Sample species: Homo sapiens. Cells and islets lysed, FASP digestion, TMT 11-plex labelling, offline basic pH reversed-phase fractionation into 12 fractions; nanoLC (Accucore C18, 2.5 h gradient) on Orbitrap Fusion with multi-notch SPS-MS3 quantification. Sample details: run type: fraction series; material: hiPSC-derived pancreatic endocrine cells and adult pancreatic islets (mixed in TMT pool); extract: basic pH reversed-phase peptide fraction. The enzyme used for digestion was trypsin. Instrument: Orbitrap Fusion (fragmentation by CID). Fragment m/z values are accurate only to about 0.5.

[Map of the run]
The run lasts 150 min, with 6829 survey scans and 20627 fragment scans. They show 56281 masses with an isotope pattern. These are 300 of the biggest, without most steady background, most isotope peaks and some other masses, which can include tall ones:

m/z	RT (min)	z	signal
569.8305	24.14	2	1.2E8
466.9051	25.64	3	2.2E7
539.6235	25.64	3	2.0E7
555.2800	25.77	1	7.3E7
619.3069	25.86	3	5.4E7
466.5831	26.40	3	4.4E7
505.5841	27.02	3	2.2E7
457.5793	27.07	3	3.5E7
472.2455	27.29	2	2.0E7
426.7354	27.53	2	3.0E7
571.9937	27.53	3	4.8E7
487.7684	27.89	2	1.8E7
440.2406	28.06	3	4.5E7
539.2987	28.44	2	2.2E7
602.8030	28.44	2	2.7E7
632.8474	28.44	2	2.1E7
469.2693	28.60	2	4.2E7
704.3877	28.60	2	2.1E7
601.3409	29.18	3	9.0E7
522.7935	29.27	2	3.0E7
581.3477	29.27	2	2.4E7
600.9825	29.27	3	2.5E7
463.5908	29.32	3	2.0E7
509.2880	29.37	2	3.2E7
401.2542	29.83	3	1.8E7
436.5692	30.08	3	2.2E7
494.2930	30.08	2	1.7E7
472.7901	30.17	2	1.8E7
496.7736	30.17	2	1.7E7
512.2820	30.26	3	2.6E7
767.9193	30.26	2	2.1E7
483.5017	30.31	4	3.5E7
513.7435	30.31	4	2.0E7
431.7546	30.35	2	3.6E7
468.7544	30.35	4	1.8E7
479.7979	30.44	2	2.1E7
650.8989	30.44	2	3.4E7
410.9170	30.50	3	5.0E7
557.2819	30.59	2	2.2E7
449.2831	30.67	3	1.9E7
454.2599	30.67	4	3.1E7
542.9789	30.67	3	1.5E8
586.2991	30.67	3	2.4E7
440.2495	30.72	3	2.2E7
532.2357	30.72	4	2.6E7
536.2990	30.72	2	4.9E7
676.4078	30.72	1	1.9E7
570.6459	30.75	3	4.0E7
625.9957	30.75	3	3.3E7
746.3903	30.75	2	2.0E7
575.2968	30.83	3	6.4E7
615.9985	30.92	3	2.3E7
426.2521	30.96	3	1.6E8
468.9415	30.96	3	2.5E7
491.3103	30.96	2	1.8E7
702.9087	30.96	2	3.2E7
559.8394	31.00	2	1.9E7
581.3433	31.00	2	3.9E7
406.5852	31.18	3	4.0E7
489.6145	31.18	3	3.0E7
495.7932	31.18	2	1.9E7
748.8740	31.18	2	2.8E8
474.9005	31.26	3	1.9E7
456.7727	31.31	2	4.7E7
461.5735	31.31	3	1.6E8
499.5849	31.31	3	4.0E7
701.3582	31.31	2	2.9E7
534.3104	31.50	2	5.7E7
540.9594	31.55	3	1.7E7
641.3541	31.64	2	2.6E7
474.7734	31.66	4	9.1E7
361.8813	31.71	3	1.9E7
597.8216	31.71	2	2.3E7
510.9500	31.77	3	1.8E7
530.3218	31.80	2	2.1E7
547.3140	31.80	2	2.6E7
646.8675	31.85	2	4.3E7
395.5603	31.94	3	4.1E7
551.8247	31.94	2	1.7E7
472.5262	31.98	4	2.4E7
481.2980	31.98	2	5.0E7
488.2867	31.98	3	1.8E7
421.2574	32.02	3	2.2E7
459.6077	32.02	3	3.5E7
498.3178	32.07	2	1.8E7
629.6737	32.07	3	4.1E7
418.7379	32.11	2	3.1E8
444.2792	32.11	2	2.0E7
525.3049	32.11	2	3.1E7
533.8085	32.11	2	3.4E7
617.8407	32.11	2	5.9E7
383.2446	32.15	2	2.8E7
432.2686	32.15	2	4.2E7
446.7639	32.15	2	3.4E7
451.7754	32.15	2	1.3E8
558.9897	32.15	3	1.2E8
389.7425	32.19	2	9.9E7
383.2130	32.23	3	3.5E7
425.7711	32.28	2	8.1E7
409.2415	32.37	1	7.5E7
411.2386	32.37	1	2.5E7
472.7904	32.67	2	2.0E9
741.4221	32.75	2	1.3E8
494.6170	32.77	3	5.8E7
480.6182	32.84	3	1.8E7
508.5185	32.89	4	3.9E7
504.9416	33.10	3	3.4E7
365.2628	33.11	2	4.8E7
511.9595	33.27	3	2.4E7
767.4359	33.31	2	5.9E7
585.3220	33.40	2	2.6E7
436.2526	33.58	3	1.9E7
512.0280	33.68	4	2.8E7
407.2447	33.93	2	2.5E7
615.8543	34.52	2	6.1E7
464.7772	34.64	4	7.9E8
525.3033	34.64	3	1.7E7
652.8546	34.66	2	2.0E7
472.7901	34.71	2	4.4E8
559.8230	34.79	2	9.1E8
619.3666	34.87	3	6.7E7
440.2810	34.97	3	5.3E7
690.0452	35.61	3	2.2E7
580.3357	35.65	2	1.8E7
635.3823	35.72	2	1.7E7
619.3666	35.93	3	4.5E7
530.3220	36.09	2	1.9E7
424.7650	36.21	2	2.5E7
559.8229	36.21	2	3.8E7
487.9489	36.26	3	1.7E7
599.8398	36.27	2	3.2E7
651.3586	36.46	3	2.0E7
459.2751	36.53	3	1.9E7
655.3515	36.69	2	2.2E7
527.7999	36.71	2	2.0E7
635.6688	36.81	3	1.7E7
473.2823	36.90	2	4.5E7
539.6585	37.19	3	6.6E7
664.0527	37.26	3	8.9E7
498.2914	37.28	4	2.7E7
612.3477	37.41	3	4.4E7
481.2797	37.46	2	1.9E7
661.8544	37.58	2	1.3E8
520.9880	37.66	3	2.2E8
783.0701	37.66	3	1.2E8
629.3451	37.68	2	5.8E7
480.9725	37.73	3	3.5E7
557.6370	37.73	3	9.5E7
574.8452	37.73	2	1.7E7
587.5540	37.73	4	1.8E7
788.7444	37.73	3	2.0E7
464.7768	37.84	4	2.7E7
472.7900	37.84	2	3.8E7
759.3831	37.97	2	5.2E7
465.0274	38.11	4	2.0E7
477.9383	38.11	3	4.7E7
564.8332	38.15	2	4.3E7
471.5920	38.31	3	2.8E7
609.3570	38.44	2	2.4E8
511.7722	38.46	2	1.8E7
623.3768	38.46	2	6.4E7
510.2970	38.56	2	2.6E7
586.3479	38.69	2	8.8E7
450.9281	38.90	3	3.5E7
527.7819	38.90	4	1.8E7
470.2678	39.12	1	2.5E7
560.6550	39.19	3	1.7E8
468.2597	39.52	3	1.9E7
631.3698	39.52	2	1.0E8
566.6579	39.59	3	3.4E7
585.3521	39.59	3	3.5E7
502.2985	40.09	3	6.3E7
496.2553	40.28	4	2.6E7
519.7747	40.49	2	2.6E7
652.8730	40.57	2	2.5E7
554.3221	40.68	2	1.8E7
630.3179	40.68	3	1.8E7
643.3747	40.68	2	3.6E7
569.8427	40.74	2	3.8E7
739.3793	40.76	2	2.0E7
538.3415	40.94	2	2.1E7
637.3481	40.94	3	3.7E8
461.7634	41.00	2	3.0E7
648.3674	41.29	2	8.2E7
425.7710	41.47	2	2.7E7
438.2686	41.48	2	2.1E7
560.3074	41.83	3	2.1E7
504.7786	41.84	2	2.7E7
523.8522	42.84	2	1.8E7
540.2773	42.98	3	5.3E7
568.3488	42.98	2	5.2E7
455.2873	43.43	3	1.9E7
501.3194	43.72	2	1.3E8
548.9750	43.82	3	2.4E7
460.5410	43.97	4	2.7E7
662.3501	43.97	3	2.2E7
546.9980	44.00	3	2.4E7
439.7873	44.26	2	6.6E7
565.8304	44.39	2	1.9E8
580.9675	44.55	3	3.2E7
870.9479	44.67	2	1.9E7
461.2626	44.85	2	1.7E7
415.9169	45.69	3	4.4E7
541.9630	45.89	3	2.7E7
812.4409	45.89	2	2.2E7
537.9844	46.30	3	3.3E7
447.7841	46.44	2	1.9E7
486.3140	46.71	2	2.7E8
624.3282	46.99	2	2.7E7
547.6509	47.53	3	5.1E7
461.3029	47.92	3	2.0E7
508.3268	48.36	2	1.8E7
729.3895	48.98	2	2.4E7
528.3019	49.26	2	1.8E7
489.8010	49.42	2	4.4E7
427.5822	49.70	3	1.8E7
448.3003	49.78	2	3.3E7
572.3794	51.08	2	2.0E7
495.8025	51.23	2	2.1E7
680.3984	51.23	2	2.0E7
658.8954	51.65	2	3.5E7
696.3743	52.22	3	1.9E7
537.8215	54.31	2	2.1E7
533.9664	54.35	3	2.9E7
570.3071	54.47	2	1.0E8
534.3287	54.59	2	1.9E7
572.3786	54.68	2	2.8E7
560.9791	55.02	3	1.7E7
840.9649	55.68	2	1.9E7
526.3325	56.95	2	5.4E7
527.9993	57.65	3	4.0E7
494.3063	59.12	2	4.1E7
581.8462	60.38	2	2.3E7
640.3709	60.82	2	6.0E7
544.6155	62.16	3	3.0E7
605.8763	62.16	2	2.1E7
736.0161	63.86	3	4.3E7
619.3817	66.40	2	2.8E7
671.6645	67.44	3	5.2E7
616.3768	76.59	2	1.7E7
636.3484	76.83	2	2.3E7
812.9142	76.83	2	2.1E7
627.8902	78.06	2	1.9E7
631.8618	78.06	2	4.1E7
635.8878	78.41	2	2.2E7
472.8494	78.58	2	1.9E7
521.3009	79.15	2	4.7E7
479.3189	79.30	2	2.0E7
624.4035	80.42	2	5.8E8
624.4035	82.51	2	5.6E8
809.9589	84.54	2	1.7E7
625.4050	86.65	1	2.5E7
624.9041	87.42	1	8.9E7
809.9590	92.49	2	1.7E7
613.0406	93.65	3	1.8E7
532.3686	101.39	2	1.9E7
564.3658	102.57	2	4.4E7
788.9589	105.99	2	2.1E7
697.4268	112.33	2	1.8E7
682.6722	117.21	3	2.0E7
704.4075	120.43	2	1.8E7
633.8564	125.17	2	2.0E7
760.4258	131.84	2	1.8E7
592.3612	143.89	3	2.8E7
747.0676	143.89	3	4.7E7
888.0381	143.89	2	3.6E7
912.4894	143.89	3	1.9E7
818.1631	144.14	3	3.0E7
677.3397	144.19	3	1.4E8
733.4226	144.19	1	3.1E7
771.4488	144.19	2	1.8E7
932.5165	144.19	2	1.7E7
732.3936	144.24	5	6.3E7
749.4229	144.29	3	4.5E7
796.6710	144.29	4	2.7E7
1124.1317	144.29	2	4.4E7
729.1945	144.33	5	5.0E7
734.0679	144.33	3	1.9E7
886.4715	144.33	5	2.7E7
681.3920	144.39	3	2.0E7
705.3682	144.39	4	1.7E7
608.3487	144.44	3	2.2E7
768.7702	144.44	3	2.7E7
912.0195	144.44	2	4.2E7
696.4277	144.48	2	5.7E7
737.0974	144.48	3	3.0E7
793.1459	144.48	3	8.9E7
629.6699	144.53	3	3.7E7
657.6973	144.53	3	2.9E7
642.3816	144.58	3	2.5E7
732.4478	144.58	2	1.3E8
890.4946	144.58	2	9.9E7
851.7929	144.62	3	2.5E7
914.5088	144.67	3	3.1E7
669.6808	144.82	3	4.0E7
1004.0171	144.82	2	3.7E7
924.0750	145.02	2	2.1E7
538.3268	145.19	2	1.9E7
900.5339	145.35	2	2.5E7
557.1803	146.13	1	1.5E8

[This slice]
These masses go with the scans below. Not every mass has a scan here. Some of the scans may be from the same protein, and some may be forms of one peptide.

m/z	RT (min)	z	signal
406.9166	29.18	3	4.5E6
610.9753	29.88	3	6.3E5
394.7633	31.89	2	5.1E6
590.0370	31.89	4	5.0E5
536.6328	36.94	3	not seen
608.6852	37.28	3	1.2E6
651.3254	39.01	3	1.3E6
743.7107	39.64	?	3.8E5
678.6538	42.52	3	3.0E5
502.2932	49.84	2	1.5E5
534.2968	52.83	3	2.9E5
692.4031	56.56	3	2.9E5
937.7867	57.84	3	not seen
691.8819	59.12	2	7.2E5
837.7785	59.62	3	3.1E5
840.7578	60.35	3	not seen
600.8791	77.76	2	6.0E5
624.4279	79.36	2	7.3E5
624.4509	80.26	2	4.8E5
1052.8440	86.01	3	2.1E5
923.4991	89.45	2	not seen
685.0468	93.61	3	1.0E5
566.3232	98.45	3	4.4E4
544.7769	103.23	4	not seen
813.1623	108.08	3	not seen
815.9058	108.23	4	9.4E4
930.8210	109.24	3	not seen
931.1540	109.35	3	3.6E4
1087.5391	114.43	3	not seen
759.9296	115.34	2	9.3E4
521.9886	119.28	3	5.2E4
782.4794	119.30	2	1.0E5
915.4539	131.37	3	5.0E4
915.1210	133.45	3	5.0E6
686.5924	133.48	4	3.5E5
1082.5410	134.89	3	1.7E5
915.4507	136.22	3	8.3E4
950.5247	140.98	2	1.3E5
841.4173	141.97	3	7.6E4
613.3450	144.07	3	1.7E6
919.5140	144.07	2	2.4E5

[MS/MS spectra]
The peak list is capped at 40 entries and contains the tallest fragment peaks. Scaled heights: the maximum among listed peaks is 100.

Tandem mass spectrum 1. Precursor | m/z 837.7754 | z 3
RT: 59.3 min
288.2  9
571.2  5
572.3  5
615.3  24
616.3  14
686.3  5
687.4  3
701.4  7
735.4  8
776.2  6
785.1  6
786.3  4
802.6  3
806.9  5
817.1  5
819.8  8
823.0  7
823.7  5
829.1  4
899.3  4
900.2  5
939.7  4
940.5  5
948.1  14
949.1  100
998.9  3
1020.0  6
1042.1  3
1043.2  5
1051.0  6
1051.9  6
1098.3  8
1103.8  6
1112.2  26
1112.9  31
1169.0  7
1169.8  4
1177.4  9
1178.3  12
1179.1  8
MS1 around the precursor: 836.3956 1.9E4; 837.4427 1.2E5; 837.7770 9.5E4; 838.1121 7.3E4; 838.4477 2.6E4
Peak identities: y2 288.2; b4 572.3; y5 615.3; b5 686.3; b12^2 735.4; y14^2 806.9; b16^2 949.1; y18^2 1020.0; y20^2 or b19^2 1112.9; b20^2 1169.0
Ranked matches:
* (tmt)-GSVVNVNPTN(deam)TRPQSDTPEIR [doubtful]
* (tmt)-GSVVN(deam)VNPTNTRPQSDTPEIR [doubtful]
* (tmt)-GSVVNVNPTNTRPQ(deam)SDTPEIR [doubtful]
* (tmt)-GSVVNVN(deam)PTNTRPQSDTPEIR [doubtful]
The doubt is over which residue is modified.
Protein: Mitogen-activated protein kinase kinase kinase kinase 4 (MAP4K4, O95819)

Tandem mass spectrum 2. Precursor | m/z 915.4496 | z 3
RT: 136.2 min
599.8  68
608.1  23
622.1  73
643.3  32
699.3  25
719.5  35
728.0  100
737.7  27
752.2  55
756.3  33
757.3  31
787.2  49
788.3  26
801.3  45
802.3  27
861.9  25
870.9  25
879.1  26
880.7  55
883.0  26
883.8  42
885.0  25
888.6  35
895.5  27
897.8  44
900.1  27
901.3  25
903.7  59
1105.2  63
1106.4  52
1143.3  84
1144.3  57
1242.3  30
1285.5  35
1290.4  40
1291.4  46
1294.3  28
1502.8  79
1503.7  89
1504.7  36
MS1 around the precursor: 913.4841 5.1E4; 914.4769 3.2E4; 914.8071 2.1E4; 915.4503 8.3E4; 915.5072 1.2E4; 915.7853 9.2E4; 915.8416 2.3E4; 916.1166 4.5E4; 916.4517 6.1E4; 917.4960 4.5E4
Peak identities: b4 643.3; b11^2 728.0; y12^2 752.2; y6 787.2; y6 isotope 788.3; b12^2 801.3; b8 1105.2; b8 isotope 1106.4; y9 1143.3; y9 isotope 1144.3; b9 1242.3; b20^2 1285.5; y10 1290.4; y12 1502.8; y12 isotope 1503.7
Ranked matches:
* (tmt)-N(deam)VAQYNANHPDFPMQIEQLER [tentative]
* (tmt)-NVAQ(deam)YNANHPDFPMQIEQLER [doubtful]
* (tmt)-NVAQYNAN(deam)HPDFPMQIEQLER [doubtful]
The doubt is over which residue is modified.
Protein: Cytoplasmic dynein 1 heavy chain 1 (DYNC1H1, Q14204), if the peptide is right

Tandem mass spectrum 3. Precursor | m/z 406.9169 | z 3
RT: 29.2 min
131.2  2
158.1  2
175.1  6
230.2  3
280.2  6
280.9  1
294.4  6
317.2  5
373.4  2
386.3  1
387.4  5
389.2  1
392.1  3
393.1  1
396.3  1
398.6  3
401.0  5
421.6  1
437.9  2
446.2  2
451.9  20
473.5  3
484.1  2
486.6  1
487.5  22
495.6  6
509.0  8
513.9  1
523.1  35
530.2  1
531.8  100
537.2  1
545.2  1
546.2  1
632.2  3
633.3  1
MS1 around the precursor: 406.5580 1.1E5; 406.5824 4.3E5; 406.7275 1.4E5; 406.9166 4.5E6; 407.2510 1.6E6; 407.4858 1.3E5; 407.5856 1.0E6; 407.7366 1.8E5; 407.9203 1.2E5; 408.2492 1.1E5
Peak identities: none made
Ranked matches: unidentified

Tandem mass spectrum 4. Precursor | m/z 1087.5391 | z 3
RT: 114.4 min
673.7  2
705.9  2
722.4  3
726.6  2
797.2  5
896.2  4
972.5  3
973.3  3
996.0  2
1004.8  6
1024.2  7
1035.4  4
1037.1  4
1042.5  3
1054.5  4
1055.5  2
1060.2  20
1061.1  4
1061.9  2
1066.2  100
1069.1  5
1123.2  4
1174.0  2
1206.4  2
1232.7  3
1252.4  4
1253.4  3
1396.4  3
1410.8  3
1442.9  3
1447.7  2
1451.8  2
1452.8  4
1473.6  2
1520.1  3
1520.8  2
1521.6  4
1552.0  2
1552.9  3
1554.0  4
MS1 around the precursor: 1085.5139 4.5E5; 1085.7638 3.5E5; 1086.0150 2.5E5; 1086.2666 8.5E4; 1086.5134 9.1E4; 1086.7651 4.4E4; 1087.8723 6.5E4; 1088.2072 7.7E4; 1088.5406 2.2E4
Peak identities: b4 797.2; b5 896.2; y14^2 1004.8; b6 1024.2; y5 1035.4; y15-H2O^2 1060.2; b8 1252.4; b8 isotope 1253.4
Ranked matches:
* (tmt)-FMC(cam)EVQVEGYNYTGM(ox)GNSTNK(tmt)K(tmt) [fairly confident]
Protein: ATP-dependent RNA helicase A (DHX9, Q08211)

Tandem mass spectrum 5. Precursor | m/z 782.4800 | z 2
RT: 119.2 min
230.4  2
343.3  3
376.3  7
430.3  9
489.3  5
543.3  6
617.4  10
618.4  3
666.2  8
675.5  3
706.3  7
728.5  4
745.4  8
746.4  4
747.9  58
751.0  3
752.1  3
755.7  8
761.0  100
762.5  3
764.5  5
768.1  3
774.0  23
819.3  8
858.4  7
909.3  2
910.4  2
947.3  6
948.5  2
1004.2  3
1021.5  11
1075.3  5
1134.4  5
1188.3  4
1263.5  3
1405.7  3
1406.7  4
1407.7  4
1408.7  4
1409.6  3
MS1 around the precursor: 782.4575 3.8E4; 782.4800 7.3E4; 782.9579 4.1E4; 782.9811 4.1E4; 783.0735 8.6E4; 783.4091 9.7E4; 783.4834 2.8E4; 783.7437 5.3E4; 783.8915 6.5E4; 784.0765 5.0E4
Peak identities: y1 376.3; b2 430.3; y2 489.3; y4 617.4; y4 isotope 618.4; b4 706.3; y5-NH3 728.5; y5 745.4; y5 isotope 746.4; b5 819.3; y6 858.4; b6 947.3; b6 isotope 948.5; y7 1021.5; y9 1263.5
Ranked matches:
* (tmt)-AEIYLQGALK(tmt) [confident]
Protein: Trafficking protein particle complex subunit 10 (TRAPPC10, P48553)

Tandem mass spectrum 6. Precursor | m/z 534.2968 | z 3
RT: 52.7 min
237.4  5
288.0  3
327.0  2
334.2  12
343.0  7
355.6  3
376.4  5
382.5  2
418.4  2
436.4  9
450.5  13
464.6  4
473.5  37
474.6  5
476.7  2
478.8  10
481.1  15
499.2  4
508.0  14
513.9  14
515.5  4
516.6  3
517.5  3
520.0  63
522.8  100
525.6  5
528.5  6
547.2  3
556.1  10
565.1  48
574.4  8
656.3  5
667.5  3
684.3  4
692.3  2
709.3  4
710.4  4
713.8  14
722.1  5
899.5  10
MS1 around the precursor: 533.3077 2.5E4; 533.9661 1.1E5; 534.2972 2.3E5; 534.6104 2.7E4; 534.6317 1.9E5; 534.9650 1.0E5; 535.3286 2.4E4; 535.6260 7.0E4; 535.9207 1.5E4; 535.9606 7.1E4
Peak identities: y2^2 237.4; y1 376.4; b6^2 450.5; y2 or y6^2 473.5; b8-H2O^2 556.1; b8^2 565.1; y3 574.4; b4 656.3; b6 899.5
Ranked matches:
* (tmt)-EAPEGWQTPK(tmt) [confident]
Protein: Small ribosomal subunit protein mS38 (AURKAIP1, Q9NWT8)

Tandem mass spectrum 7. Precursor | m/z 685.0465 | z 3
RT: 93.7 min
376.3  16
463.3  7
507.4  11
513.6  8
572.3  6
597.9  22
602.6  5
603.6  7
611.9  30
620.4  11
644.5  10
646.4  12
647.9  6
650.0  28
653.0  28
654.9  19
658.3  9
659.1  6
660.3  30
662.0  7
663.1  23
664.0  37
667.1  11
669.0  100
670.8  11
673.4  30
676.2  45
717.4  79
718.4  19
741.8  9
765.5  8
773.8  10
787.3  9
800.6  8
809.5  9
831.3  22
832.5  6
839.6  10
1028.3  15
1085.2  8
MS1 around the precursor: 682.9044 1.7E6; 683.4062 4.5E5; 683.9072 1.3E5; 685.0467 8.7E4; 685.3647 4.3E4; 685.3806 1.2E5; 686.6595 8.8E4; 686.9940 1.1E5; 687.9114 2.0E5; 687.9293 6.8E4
Peak identities: y1 376.3; y2 507.4; y7^2 513.6; b3 572.3; b9^2 611.9; y3 620.4; b10-H2O^2 or b10-NH3^2 660.3; b10^2 669.0; y4 717.4; y4 isotope 718.4; y11^2 741.8; b12^2 773.8; y5 831.3; b13^2 839.6
Ranked matches:
* (tmt)-TQLLNNDGHNPLMK(tmt) [confident]
Protein: Dedicator of cytokinesis protein 11 (DOCK11, Q5JSL3)

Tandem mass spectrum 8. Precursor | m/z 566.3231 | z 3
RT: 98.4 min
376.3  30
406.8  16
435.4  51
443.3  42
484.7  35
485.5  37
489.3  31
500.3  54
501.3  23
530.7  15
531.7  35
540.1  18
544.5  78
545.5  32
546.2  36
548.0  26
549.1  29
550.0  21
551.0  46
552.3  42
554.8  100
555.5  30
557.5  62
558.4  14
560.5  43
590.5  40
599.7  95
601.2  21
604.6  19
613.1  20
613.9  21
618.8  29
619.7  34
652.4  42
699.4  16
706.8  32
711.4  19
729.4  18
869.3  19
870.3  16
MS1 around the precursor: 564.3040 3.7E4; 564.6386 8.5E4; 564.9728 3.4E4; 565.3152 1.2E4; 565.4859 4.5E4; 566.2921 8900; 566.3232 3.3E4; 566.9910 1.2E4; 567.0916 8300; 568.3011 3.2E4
Peak identities: b7^2 484.7; y6 500.3; y6 isotope 501.3; b8^2 or y12^2 549.1; precursor-H2O^3 560.5; b9-H2O^2 590.5; b9^2 599.7; y7 601.2; y13^2 613.9; b10-H2O^2 618.8; b4 699.4; y8 729.4
Ranked matches:
* (tmt)-LQEVLGVQTGGPGGR [confident]
Protein: Dual specificity tyrosine-phosphorylation-regulated kinase 1B (DYRK1B, Q9Y463)

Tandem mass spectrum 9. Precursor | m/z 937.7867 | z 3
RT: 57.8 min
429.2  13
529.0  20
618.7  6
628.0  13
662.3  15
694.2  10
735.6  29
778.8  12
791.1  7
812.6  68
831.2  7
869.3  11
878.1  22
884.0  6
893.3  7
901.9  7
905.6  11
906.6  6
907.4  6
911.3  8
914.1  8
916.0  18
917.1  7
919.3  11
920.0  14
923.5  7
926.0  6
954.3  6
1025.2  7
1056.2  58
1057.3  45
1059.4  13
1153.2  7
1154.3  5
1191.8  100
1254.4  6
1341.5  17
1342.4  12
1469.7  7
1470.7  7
Peak identities: y4 429.2; a3 529.0; b4 628.0; y7 694.2; y14^2 735.6; y15^2 778.8; b5 791.1; b13^2 812.6; y8 831.2; b14-H2O^2 or b14-NH3^2 869.3; b14^2 878.1; y17^2 893.3; y18-H2O^2 or y18-NH3^2 920.0; b6 954.3; b7 1025.2; y10 1056.2; y10 isotope 1057.3; b17^2 1059.4; b8 1153.2; b8 isotope 1154.3; b20^2 1191.8; b9 1254.4; b10 1341.5; b10 isotope 1342.4; y14 1469.7; y14 isotope 1470.7
Ranked matches:
* (tmt)-QQAAYYAQTSPQGMPQHPPAPQGQ selected as M+1 [leaning]
* (tmt)-QQAAYYAQTSPQGMPQ(deam)HPPAPQGQ [doubtful]
Protein: Far upstream element-binding protein 1 (FUBP1, Q96AE4), if the peptide is right

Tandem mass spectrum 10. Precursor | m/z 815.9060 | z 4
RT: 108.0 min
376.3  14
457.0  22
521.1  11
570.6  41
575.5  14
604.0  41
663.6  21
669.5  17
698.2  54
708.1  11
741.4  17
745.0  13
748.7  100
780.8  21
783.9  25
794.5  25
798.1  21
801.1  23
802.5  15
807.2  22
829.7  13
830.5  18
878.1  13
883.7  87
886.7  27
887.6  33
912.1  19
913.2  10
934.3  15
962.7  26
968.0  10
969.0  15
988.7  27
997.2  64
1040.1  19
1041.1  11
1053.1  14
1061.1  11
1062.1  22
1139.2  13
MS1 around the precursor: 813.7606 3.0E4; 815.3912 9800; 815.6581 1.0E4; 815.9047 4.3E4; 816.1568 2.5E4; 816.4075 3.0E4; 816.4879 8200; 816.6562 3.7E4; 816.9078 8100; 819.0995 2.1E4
Peak identities: y1 376.3; b7^2 570.6; y6^2 575.5; y7^2 604.0; y8^2 669.5; y9^2 698.2; y16^3 741.4; y10^2 748.7; y17^3 783.9; y12-H2O^2 878.1; b12^2 883.7; b13^2 934.3; b14^2 962.7; y13^2 969.0; y14^2 997.2
Ranked matches:
* (tmt)-FM(ox)C(cam)EVQVEGYNYTGMGNSTNK(tmt)K(tmt) [confident]
Protein: ATP-dependent RNA helicase A (DHX9, Q08211)

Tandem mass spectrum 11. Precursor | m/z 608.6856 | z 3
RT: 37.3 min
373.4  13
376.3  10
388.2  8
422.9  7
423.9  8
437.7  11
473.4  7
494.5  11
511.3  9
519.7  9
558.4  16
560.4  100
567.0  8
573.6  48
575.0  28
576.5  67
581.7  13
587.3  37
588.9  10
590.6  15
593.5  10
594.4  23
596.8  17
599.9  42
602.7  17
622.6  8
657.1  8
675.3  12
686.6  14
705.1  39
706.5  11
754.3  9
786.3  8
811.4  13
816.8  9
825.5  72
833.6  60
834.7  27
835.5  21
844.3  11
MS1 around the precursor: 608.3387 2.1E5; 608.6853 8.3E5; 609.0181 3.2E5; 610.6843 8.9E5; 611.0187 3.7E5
Peak identities: b3^2 388.2; b4^2 437.7; b5^2 494.5; b6^2 558.4; y9-H2O^2 567.0; b1 587.3; b7^2 622.6; b8^2 686.6; b10^2 825.5
Ranked matches:
* (tmt)-K(tmt)STVLQQQYN(deam)R [leaning]
* (tmt)-K(tmt)STVLQQQ(deam)YNR [doubtful]
The doubt is over which residue is modified.
Protein: Talin-1 (TLN1, Q9Y490)

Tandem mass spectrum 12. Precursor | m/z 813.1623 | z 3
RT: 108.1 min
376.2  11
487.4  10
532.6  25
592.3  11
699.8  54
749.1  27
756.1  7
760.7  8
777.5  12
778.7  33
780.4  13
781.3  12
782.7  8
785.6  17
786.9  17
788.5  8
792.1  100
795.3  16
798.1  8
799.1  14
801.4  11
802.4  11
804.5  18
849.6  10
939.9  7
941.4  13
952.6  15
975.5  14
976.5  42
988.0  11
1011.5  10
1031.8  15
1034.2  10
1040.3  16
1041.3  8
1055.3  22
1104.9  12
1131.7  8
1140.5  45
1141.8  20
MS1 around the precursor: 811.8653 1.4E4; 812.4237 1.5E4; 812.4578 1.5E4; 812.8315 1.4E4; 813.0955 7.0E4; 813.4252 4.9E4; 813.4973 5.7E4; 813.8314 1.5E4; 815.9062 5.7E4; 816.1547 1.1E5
Peak identities: y1 376.2; y9^2 699.8; b11^2 749.1; b12^2 777.5; y11^2 785.6; y12^2 849.6; b15^2 939.9; y7 941.4; y15^2 976.5; y16^2 1011.5; b17^2 1031.8; b9 1040.3; b9 isotope 1041.3; y17^2 1055.3
Ranked matches:
* (tmt)-VSAPGVQGDVK(tmt)GPQVALK(tmt) [confident]
Protein: Neuroblast differentiation-associated protein AHNAK (AHNAK, Q09666)

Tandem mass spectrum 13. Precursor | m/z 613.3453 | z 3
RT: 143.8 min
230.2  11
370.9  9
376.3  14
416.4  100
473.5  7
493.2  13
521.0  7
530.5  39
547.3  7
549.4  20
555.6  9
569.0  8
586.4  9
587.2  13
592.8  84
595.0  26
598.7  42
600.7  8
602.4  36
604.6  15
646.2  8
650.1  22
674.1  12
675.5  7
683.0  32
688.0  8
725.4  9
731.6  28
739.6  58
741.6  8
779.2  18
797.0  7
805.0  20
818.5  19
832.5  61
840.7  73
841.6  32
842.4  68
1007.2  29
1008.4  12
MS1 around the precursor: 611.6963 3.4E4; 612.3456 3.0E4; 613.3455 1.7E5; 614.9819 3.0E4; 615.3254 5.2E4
Peak identities: y4^2 416.4; y5^2 473.5; a3 493.2; b3 521.0; y6^2 530.5; y7^2 595.0; b4 650.1; b8^2 683.0; y9^2 688.0; y10^2 731.6; b9^2 739.6; b5 779.2; b10^2 832.5; b7 1007.2; b7 isotope 1008.4
Ranked matches:
* (tmt)-FSGEELDK(tmt)LWR [confident]
Protein: Alpha-2-macroglobulin receptor-associated protein (LRPAP1, P30533)

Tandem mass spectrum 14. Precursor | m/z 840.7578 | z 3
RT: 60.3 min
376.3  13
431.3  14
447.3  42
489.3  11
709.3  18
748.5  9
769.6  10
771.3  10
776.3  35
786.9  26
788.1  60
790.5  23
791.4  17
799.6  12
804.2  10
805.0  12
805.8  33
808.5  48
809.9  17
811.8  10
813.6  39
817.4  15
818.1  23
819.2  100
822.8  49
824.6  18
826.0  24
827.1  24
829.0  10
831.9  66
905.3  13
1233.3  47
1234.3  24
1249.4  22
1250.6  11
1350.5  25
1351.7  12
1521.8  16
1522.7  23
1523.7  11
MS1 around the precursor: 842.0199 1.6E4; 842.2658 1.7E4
Peak identities: none made
Ranked matches: no reliable match

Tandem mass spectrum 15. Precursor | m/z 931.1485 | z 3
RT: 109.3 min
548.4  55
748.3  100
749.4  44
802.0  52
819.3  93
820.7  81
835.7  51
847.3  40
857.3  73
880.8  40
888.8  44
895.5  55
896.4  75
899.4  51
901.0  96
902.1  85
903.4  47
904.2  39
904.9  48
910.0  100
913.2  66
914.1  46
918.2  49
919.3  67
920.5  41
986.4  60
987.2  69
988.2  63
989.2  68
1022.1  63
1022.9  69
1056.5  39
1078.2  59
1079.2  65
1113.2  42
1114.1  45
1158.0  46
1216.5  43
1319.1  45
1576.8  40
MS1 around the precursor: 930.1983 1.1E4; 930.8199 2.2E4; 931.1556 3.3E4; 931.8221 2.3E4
Peak identities: y5 748.3; y5 isotope 749.4; b6 802.0; y6 819.3; b14^2 857.3; b7 901.0; y7 918.2; b16^2 987.2; b17^2 1022.1; y8 1078.2; b20^2 1158.0
Ranked matches:
* (tmt)-LGC(cam)NAGVSPSFQ(deam)QHC(cam)VASLATK(tmt) [doubtful]
* (tmt)-LGC(cam)NAGVSPSFQQ(deam)HC(cam)VASLATK(tmt) [doubtful]
* (tmt)-LGC(cam)N(deam)AGVSPSFQQHC(cam)VASLATK(tmt) [doubtful]
* (tmt)-LGC(cam)NAGVSPSFQQHC(cam)VASLATK(tmt) selected as M+1 [doubtful]
Protein: Inositol-tetrakisphosphate 1-kinase (ITPK1, Q13572), if the peptide is right

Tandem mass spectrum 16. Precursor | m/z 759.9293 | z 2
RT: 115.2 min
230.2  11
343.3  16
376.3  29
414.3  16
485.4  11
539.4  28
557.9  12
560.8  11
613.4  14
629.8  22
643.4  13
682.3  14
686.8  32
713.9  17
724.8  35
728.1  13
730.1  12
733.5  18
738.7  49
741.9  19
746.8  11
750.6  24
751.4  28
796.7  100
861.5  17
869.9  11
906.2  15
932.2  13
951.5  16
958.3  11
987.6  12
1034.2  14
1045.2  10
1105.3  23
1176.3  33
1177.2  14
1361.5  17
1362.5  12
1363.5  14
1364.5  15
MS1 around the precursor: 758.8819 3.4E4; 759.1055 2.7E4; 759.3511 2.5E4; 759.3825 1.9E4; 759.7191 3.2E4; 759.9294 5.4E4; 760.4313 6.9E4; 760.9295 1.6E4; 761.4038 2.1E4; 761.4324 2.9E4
Peak identities: none made
Ranked matches: unidentified

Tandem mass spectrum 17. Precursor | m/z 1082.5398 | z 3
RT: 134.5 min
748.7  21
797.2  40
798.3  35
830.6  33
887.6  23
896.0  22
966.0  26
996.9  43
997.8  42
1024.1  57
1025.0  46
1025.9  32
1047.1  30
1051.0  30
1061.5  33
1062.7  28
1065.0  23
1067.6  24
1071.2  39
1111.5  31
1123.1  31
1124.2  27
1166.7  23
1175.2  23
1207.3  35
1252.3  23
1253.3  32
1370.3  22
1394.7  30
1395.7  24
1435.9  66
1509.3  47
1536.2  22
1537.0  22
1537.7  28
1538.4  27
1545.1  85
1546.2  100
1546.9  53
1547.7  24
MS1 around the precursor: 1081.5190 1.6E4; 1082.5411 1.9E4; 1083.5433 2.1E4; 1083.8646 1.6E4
Peak identities: b4 797.2; b5 896.0; y14^2 996.9; b6 1024.1; b6 isotope 1025.0; y15^2 1061.5; y16^2 1111.5; y17^2 1175.2; b8 1252.3; y9 1394.7; y9 isotope 1395.7
Ranked matches:
* (tmt)-FMC(cam)EVQVEGYNYTGMGNSTNK(tmt)K(tmt) selected as M+1 [tentative]
* (tmt)-FMC(cam)EVQVEGYNYTGMGN(deam)STNK(tmt)K(tmt) [doubtful]
* (tmt)-FMC(cam)EVQVEGYNYTGMGNSTN(deam)K(tmt)K(tmt) [doubtful]
Protein: ATP-dependent RNA helicase A (DHX9, Q08211), if the peptide is right

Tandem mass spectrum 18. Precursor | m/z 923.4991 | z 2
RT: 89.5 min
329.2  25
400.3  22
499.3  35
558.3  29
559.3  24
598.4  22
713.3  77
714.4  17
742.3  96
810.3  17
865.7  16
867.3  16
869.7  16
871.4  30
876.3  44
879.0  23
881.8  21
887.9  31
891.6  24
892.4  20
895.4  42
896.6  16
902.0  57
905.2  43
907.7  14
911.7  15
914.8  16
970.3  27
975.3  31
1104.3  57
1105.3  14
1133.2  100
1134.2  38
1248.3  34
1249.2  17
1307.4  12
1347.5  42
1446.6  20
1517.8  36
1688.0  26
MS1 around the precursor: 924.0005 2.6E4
Peak identities: b1 329.2; b2 400.3; b3 499.3; y5 558.3; b4 598.4; b5 713.3; b5 isotope 714.4; y7 742.3; y8 871.4; b6 876.3; y9 970.3; b7 975.3; b8 1104.3; b8 isotope 1105.3; y10 1133.2; y10 isotope 1134.2; y11 1248.3; y11 isotope 1249.2; y12 1347.5; y13 1446.6; y14 1517.8
Ranked matches:
* (tmt)-VAVVDYVEPSPQGTR [confident]
Protein: Thioredoxin reductase 2, mitochondrial (TXNRD2, Q9NNW7)

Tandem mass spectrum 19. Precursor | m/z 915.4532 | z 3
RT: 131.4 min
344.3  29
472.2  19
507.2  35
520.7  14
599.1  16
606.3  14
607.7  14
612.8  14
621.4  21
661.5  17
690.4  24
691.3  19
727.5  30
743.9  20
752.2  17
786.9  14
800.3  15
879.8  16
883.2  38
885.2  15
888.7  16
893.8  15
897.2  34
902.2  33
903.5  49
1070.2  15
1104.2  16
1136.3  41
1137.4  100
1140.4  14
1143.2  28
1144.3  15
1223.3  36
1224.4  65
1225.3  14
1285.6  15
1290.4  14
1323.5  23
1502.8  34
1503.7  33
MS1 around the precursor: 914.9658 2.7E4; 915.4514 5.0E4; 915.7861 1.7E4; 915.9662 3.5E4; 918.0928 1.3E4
Peak identities: none made
Ranked matches: no reliable match

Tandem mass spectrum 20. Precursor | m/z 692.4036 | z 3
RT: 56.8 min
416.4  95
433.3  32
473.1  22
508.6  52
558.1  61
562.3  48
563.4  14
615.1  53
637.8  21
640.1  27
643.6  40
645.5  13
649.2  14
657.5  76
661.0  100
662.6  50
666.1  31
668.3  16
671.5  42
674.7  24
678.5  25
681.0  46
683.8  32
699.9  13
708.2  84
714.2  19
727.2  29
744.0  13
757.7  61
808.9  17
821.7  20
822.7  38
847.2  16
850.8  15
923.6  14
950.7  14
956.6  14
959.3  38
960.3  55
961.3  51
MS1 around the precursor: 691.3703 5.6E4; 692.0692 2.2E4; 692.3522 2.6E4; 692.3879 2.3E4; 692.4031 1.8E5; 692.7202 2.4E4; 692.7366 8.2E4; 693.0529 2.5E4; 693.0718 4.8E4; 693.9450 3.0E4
Peak identities: b3^2 416.4; y2 433.3; b6^2 558.1; y3 562.3; y3 isotope 563.4; b7^2 615.1; b8^2 643.6; b9^2 708.2; b10^2 757.7; y6 847.2; b12^2 850.8
Ranked matches:
* (tmt)-K(tmt)EDIAVNGEVEGK(tmt) [confident]
Protein: Neurofilament medium polypeptide (NEFM, P07197)

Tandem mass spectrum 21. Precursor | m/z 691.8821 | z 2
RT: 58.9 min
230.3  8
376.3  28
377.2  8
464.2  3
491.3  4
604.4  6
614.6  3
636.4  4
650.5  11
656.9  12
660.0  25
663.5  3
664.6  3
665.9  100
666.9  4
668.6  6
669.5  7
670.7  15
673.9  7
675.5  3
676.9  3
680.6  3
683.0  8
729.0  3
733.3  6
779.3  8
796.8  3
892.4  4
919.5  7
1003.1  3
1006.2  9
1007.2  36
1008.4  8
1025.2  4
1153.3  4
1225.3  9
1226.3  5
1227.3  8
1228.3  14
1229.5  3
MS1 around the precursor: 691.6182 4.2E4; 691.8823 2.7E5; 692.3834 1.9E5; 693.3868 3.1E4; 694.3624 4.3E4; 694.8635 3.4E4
Relative to scan 13, the neutral mass is about 455.26 Da lighter. Shared peaks include that scan's b4, b5 and b7.
Peak identities: y1 376.3; b2 464.2; y2 491.3; y3 604.4; b4 650.5; precursor-H2O^2 683.0; y4 733.3; b5 779.3; b6 892.4; y6 919.5; b7 1007.2; b7 isotope 1008.4
Ranked matches:
* (tmt)-FSGEELDK(tmt) [confident]
Protein: Alpha-2-macroglobulin receptor-associated protein (LRPAP1, P30533)

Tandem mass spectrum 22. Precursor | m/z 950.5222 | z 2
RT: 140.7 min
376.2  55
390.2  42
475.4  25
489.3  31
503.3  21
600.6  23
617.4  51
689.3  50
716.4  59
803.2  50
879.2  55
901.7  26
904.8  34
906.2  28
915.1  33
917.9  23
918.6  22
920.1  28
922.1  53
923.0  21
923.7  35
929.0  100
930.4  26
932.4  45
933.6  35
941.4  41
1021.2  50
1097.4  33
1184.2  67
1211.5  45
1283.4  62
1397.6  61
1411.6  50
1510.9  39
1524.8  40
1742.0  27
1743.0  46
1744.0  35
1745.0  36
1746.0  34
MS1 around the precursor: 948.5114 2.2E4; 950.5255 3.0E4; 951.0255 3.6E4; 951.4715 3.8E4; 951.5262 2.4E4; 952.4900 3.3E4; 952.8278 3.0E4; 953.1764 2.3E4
Peak identities: y1 376.2; b1 390.2; a2 or y6^2 475.4; y2 489.3; b2 503.3; y3 617.4; b4 689.3; y4 716.4; b5 803.2; y5 879.2; precursor-H2O^2 941.4; b7 1021.2; y7 1097.4; b8 1184.2; y8 1211.5; b9 1283.4; y10 1397.6; b10 1411.6; y11 1510.9; b11 1524.8
Ranked matches:
* (tmt)-C(cam)IGENFAYVQIK(tmt) [confident]
Protein: Lanosterol 14-alpha demethylase (CYP51A1, Q16850)

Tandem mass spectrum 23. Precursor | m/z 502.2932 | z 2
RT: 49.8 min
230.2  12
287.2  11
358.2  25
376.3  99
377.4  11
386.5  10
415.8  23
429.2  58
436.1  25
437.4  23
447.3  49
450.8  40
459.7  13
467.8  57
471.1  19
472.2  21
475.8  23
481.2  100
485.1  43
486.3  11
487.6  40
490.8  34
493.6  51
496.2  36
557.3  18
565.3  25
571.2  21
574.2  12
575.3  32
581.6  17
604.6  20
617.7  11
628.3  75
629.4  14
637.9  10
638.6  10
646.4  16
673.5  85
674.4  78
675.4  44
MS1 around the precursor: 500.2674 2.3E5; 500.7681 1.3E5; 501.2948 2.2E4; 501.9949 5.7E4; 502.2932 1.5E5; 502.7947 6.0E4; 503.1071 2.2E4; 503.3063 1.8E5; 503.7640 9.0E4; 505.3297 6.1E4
Peak identities: b2 287.2; b3 358.2; y1 376.3; y1 isotope 377.4; y6^2 415.8; b4 429.2; y2 447.3; precursor-H2O^2 493.6; b5 or y3-H2O 557.3; y3 575.3; b6 628.3; y4 646.4
Ranked matches:
* (ac)-MIAAQAK(tmt) [confident]
Protein: Protein mab-21-like 2 (MAB21L2, Q9Y586) (or a close relative)

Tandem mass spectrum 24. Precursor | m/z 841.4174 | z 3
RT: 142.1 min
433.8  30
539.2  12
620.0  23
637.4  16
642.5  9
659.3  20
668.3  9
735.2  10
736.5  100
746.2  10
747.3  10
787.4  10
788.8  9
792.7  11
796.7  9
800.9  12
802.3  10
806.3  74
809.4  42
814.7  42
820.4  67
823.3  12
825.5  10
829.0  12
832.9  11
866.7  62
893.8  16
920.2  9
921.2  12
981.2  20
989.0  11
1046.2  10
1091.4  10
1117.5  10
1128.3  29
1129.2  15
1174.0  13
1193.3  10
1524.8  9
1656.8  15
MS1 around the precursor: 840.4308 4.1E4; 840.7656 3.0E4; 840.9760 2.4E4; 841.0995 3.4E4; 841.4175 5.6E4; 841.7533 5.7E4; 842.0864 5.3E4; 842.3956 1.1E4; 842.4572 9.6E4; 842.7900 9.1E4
Peak identities: y7^2 433.8; y4 539.2; b9^2 620.0; b3 637.4; y5 668.3; b4 736.5; y14^2 802.3; b13-H2O^2 820.4; b13^2 829.0; y7 866.7; y16^2 893.8; b8 1091.4; b18^2 1117.5; b12-NH3 1524.8; b13 1656.8
Ranked matches:
* (tmt)-YIMVPSGNM(ox)GVFDPTEIHNR [confident]
Protein: Protein cornichon homolog 4 (CNIH4, Q9P003)

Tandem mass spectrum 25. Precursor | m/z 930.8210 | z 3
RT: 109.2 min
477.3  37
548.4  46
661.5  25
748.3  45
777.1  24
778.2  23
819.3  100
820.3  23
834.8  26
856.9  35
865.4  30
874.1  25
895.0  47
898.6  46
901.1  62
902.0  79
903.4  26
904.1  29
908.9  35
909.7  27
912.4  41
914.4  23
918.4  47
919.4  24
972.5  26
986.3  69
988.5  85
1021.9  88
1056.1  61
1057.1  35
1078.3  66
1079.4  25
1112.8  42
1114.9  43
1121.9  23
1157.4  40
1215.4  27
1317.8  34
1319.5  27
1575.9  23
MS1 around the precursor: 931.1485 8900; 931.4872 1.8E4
Peak identities: y2 477.3; y3 548.4; y4 661.5; y5 748.3; y6 819.3; y6 isotope 820.3; b14^2 856.9; y14^2 902.0; y7 918.4; y7 isotope 919.4; b16^2 986.3; b8 988.5; b17^2 1021.9; y8 1078.3; y8 isotope 1079.4; b19^2 1121.9; b20^2 1157.4; y9 1215.4; b11 1319.5; b13 1575.9
Ranked matches:
* (tmt)-LGC(cam)NAGVSPSFQQHC(cam)VASLATK(tmt) [confident]
Protein: Inositol-tetrakisphosphate 1-kinase (ITPK1, Q13572)

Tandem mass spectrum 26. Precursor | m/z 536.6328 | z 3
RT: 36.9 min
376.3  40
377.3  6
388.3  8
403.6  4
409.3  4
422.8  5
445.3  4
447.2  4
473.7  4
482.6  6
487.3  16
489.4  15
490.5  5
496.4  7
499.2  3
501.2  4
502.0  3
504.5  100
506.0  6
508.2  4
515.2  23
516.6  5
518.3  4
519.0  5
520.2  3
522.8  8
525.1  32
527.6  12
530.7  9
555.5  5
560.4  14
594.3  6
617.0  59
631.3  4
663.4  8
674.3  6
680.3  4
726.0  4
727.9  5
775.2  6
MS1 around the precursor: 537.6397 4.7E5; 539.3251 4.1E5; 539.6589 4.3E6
Peak identities: y1 376.3; y1 isotope 377.3; b2 447.2; b7-H2O^2 487.3; y2 489.4; y2 isotope 490.5; precursor-H2O^3 530.7; b8^2 560.4; b9^2 617.0; b4 674.3; b5 775.2
Ranked matches:
* (tmt)-GC(cam)QVTSEQIK(tmt) [fairly confident]
* (tmt)-GQC(cam)SISQELK(tmt) [doubtful]
Another sequence also explains some of the peaks.
Protein: F-box only protein 38 (FBXO38, Q6PIJ6)

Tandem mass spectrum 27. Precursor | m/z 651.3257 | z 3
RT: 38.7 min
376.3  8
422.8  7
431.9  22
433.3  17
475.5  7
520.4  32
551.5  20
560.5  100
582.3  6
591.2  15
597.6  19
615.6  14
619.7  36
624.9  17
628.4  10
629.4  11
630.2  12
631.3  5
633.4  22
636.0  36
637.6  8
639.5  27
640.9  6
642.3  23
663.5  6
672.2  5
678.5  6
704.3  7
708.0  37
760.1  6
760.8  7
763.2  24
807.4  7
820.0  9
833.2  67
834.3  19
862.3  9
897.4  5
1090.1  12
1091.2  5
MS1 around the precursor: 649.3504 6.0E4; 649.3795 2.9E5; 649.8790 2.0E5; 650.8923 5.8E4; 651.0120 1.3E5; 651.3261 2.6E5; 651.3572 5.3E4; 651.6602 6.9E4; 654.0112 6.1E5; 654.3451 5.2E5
Peak identities: y1 376.3; y7-H2O^2 422.8; y7^2 431.9; y2 433.3; y3 520.4; y9-H2O^2 551.5; y9^2 560.5; y4 or b3 591.2; y10^2 624.9; b9^2 637.6; y5 678.5; b4 704.3; b11-H2O^2 708.0; b5 833.2; b5 isotope 834.3; y7 862.3
Ranked matches:
* (tmt)-SC(cam)NLEPC(cam)PSSASGK(tmt) [confident]
Protein: A disintegrin and metalloproteinase with thrombospondin motifs 15 (ADAMTS15, Q8TE58)

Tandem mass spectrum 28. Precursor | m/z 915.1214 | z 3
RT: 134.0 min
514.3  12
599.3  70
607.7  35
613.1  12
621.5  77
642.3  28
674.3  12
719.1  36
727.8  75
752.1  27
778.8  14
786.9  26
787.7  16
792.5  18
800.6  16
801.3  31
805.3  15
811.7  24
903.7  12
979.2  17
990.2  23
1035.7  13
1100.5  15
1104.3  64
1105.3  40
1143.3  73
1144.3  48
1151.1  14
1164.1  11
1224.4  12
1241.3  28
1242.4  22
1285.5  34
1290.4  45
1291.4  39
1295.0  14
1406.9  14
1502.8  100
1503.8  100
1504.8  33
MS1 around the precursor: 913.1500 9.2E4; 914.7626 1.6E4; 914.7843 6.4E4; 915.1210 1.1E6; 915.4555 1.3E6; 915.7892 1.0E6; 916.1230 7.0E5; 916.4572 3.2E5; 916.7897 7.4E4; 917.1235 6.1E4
Peak identities: b9^2 621.5; b4 642.3; y5 674.3; b11^2 727.8; y12^2 752.1; b12^2 801.3; b5 805.3; y13-NH3^2 or y13-H2O^2 811.7; y15-H2O^2 903.7; b15^2 979.2; b7 990.2; b16^2 1035.7; b8 1104.3; b8 isotope 1105.3; y9 1143.3; y9 isotope 1144.3; y19^2 1151.1; b18^2 1164.1; b9-NH3 1224.4; b9 1241.3; b9 isotope 1242.4; b20^2 1285.5; y10 1290.4; y10 isotope 1291.4
Ranked matches:
* (tmt)-NVAQYNANHPDFPMQIEQLER [confident]
Protein: Cytoplasmic dynein 1 heavy chain 1 (DYNC1H1, Q14204)

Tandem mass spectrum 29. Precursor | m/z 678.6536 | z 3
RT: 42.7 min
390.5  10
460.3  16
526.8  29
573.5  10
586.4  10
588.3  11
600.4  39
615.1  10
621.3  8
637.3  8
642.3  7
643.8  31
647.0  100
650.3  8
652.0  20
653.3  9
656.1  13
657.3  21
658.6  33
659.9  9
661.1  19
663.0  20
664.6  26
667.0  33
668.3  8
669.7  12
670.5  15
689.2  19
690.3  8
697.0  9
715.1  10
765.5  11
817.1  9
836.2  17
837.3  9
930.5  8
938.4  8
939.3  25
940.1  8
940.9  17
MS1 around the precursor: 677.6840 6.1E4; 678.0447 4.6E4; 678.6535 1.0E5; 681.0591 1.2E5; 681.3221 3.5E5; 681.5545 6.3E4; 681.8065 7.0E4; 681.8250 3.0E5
Peak identities: y6 588.3; y7 689.2; y7 isotope 690.3; b12^2 817.1; b5 or y8 836.2; b15^2 930.5
Ranked matches:
* (tmt)-HC(cam)HDGTNFFTGEAGVR [confident]
Protein: Alpha-L-iduronidase (IDUA, P35475)

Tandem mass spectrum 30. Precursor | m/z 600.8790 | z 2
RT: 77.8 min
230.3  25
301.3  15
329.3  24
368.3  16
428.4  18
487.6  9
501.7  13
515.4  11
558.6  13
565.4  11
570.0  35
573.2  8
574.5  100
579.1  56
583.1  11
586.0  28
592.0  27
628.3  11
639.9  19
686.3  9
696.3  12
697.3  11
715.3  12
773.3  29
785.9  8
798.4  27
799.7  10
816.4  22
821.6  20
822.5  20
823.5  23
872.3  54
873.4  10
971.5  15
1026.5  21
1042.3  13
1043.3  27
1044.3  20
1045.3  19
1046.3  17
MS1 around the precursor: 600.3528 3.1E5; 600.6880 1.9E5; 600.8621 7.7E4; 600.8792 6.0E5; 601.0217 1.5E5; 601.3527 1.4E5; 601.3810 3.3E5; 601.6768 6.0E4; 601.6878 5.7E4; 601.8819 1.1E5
Peak identities: a1 301.3; b1 329.3; b2 428.4; b3 515.4; y5 573.2; precursor-H2O^2 592.0; b4 628.3; y6 686.3; b5 715.3; y7 773.3; b6-H2O 798.4; b6 816.4; y8 872.3; y8 isotope 873.4; b8 1026.5
Ranked matches:
* (tmt)-VVSLSTPIR [confident]
Protein: Testis-specific Y-encoded-like protein 4 (TSPYL4, Q9UJ04)

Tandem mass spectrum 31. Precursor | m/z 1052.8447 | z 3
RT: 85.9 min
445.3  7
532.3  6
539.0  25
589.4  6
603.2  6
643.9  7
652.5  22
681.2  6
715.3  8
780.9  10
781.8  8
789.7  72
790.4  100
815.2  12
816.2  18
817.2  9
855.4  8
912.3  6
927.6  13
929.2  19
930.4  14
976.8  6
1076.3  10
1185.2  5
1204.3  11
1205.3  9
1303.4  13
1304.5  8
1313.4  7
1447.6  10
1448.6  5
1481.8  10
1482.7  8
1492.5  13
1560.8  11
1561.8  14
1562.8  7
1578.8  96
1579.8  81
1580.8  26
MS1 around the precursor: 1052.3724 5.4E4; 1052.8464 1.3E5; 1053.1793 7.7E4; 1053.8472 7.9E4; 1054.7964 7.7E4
Peak identities: b3 445.3; b4 532.3; b5 589.4; y6 715.3; b14-H2O^2 or y14-H2O^2 780.9; y14^2 or b14^2 789.7; b7 815.2; y7 816.2; y7 isotope 817.2; y15^2 855.4; y17^2 927.6; y8 or b8 929.2; y18^2 976.8; b9 1076.3; y10 1185.2; b10 1204.3; b10 isotope 1205.3; b11 1303.4; b11 isotope 1304.5; y11 1313.4; b13 1447.6; b13 isotope 1448.6; y13 1481.8; y13 isotope 1482.7; y14 or b14 1578.8
Ranked matches:
* (tmt)-SGASGPENFQVGSMPPAQQQITSGQMHR [confident]
Protein: Talin-1 (TLN1, Q9Y490)

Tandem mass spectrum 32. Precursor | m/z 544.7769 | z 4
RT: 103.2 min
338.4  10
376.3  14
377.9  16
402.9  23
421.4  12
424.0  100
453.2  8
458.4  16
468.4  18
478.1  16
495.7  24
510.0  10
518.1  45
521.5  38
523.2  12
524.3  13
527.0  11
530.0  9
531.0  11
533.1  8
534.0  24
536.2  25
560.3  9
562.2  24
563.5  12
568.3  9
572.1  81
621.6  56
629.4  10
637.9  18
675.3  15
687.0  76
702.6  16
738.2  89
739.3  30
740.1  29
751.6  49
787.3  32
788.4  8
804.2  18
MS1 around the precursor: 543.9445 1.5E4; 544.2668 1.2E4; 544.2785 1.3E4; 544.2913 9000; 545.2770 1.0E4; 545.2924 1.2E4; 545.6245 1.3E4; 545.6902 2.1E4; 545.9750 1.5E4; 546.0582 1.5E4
Peak identities: y7^2 421.4; y9^2 521.5; b3 562.2; b8^2 568.3; y10^2 572.1; y11^2 621.6; b4 675.3; y12^2 687.0; y13^2 751.6
Ranked matches:
* (tmt)-ATC(cam)IEMVTSLAYTHHGR [confident]
Protein: 26S proteasome non-ATPase regulatory subunit 5 (PSMD5, Q16401)

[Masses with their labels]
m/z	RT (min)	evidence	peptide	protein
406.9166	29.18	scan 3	unknown	-
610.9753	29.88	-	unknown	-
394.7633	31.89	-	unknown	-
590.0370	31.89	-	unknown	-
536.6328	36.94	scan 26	(tmt)-GC(cam)QVTSEQIK(tmt)	FBXO38
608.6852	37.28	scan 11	(tmt)-K(tmt)STVLQQQYN(deam)R (site uncertain)	TLN1
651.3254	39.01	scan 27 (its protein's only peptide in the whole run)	(tmt)-SC(cam)NLEPC(cam)PSSASGK(tmt)	ADAMTS15 (rests on one peptide)
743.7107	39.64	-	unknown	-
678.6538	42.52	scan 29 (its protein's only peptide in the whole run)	(tmt)-HC(cam)HDGTNFFTGEAGVR	IDUA (rests on one peptide)
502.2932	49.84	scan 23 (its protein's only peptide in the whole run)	(ac)-MIAAQAK(tmt)	MAB21L2 (or a close relative) (rests on one peptide)
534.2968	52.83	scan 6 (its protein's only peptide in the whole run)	(tmt)-EAPEGWQTPK(tmt)	AURKAIP1 (rests on one peptide)
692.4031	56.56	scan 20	(tmt)-K(tmt)EDIAVNGEVEGK(tmt)	NEFM
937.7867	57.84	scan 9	(tmt)-QQAAYYAQTSPQGMPQHPPAPQGQ selected as M+1 (uncertain)	FUBP1, if the peptide is right
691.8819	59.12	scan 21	(tmt)-FSGEELDK(tmt)	LRPAP1
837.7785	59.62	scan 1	(tmt)-GSVVNVNPTN(deam)TRPQSDTPEIR (site uncertain)	MAP4K4
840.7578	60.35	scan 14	unknown	-
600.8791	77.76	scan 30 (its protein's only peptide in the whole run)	(tmt)-VVSLSTPIR	TSPYL4 (rests on one peptide)
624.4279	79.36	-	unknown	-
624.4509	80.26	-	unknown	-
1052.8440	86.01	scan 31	(tmt)-SGASGPENFQVGSMPPAQQQITSGQMHR	TLN1
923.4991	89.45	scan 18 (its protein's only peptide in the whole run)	(tmt)-VAVVDYVEPSPQGTR	TXNRD2 (rests on one peptide)
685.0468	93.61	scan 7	(tmt)-TQLLNNDGHNPLMK(tmt)	DOCK11
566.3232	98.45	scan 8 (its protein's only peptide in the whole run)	(tmt)-LQEVLGVQTGGPGGR	DYRK1B (rests on one peptide)
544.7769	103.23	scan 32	(tmt)-ATC(cam)IEMVTSLAYTHHGR	PSMD5
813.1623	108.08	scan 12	(tmt)-VSAPGVQGDVK(tmt)GPQVALK(tmt)	AHNAK
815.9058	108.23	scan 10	(tmt)-FM(ox)C(cam)EVQVEGYNYTGMGNSTNK(tmt)K(tmt)	DHX9
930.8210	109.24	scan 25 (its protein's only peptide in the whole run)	(tmt)-LGC(cam)NAGVSPSFQQHC(cam)VASLATK(tmt)	ITPK1 (rests on one peptide)
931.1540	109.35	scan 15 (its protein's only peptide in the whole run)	(tmt)-LGC(cam)NAGVSPSFQ(deam)QHC(cam)VASLATK(tmt) (only a guess)	ITPK1, if the peptide is right (rests on one peptide)
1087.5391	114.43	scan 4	(tmt)-FMC(cam)EVQVEGYNYTGM(ox)GNSTNK(tmt)K(tmt)	DHX9
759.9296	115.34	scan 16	unknown	-
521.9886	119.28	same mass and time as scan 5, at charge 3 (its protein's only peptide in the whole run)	(tmt)-AEIYLQGALK(tmt)	TRAPPC10 (rests on one peptide)
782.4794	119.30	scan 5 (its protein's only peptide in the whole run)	(tmt)-AEIYLQGALK(tmt)	TRAPPC10 (rests on one peptide)
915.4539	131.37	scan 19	unknown	-
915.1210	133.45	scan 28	(tmt)-NVAQYNANHPDFPMQIEQLER	DYNC1H1
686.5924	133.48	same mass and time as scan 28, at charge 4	(tmt)-NVAQYNANHPDFPMQIEQLER	DYNC1H1
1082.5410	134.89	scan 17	(tmt)-FMC(cam)EVQVEGYNYTGMGNSTNK(tmt)K(tmt) selected as M+1 (uncertain)	DHX9, if the peptide is right
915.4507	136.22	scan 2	(tmt)-N(deam)VAQYNANHPDFPMQIEQLER (only a guess)	DYNC1H1, if the peptide is right
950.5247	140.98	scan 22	(tmt)-C(cam)IGENFAYVQIK(tmt)	CYP51A1
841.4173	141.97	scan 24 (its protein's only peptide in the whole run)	(tmt)-YIMVPSGNM(ox)GVFDPTEIHNR	CNIH4 (rests on one peptide)
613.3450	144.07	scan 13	(tmt)-FSGEELDK(tmt)LWR	LRPAP1
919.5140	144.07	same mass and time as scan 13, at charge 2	(tmt)-FSGEELDK(tmt)LWR	LRPAP1

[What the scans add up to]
- Scans 11 and 31: 2 peptides of Talin-1 (TLN1, Q9Y490). These scans cover residues 428-438 and 455-482 of its 2541 residues.
- Scans 13 and 21: 2 peptides of Alpha-2-macroglobulin receptor-associated protein (LRPAP1, P30533). These scans cover residues 164-174 of its 357 residues.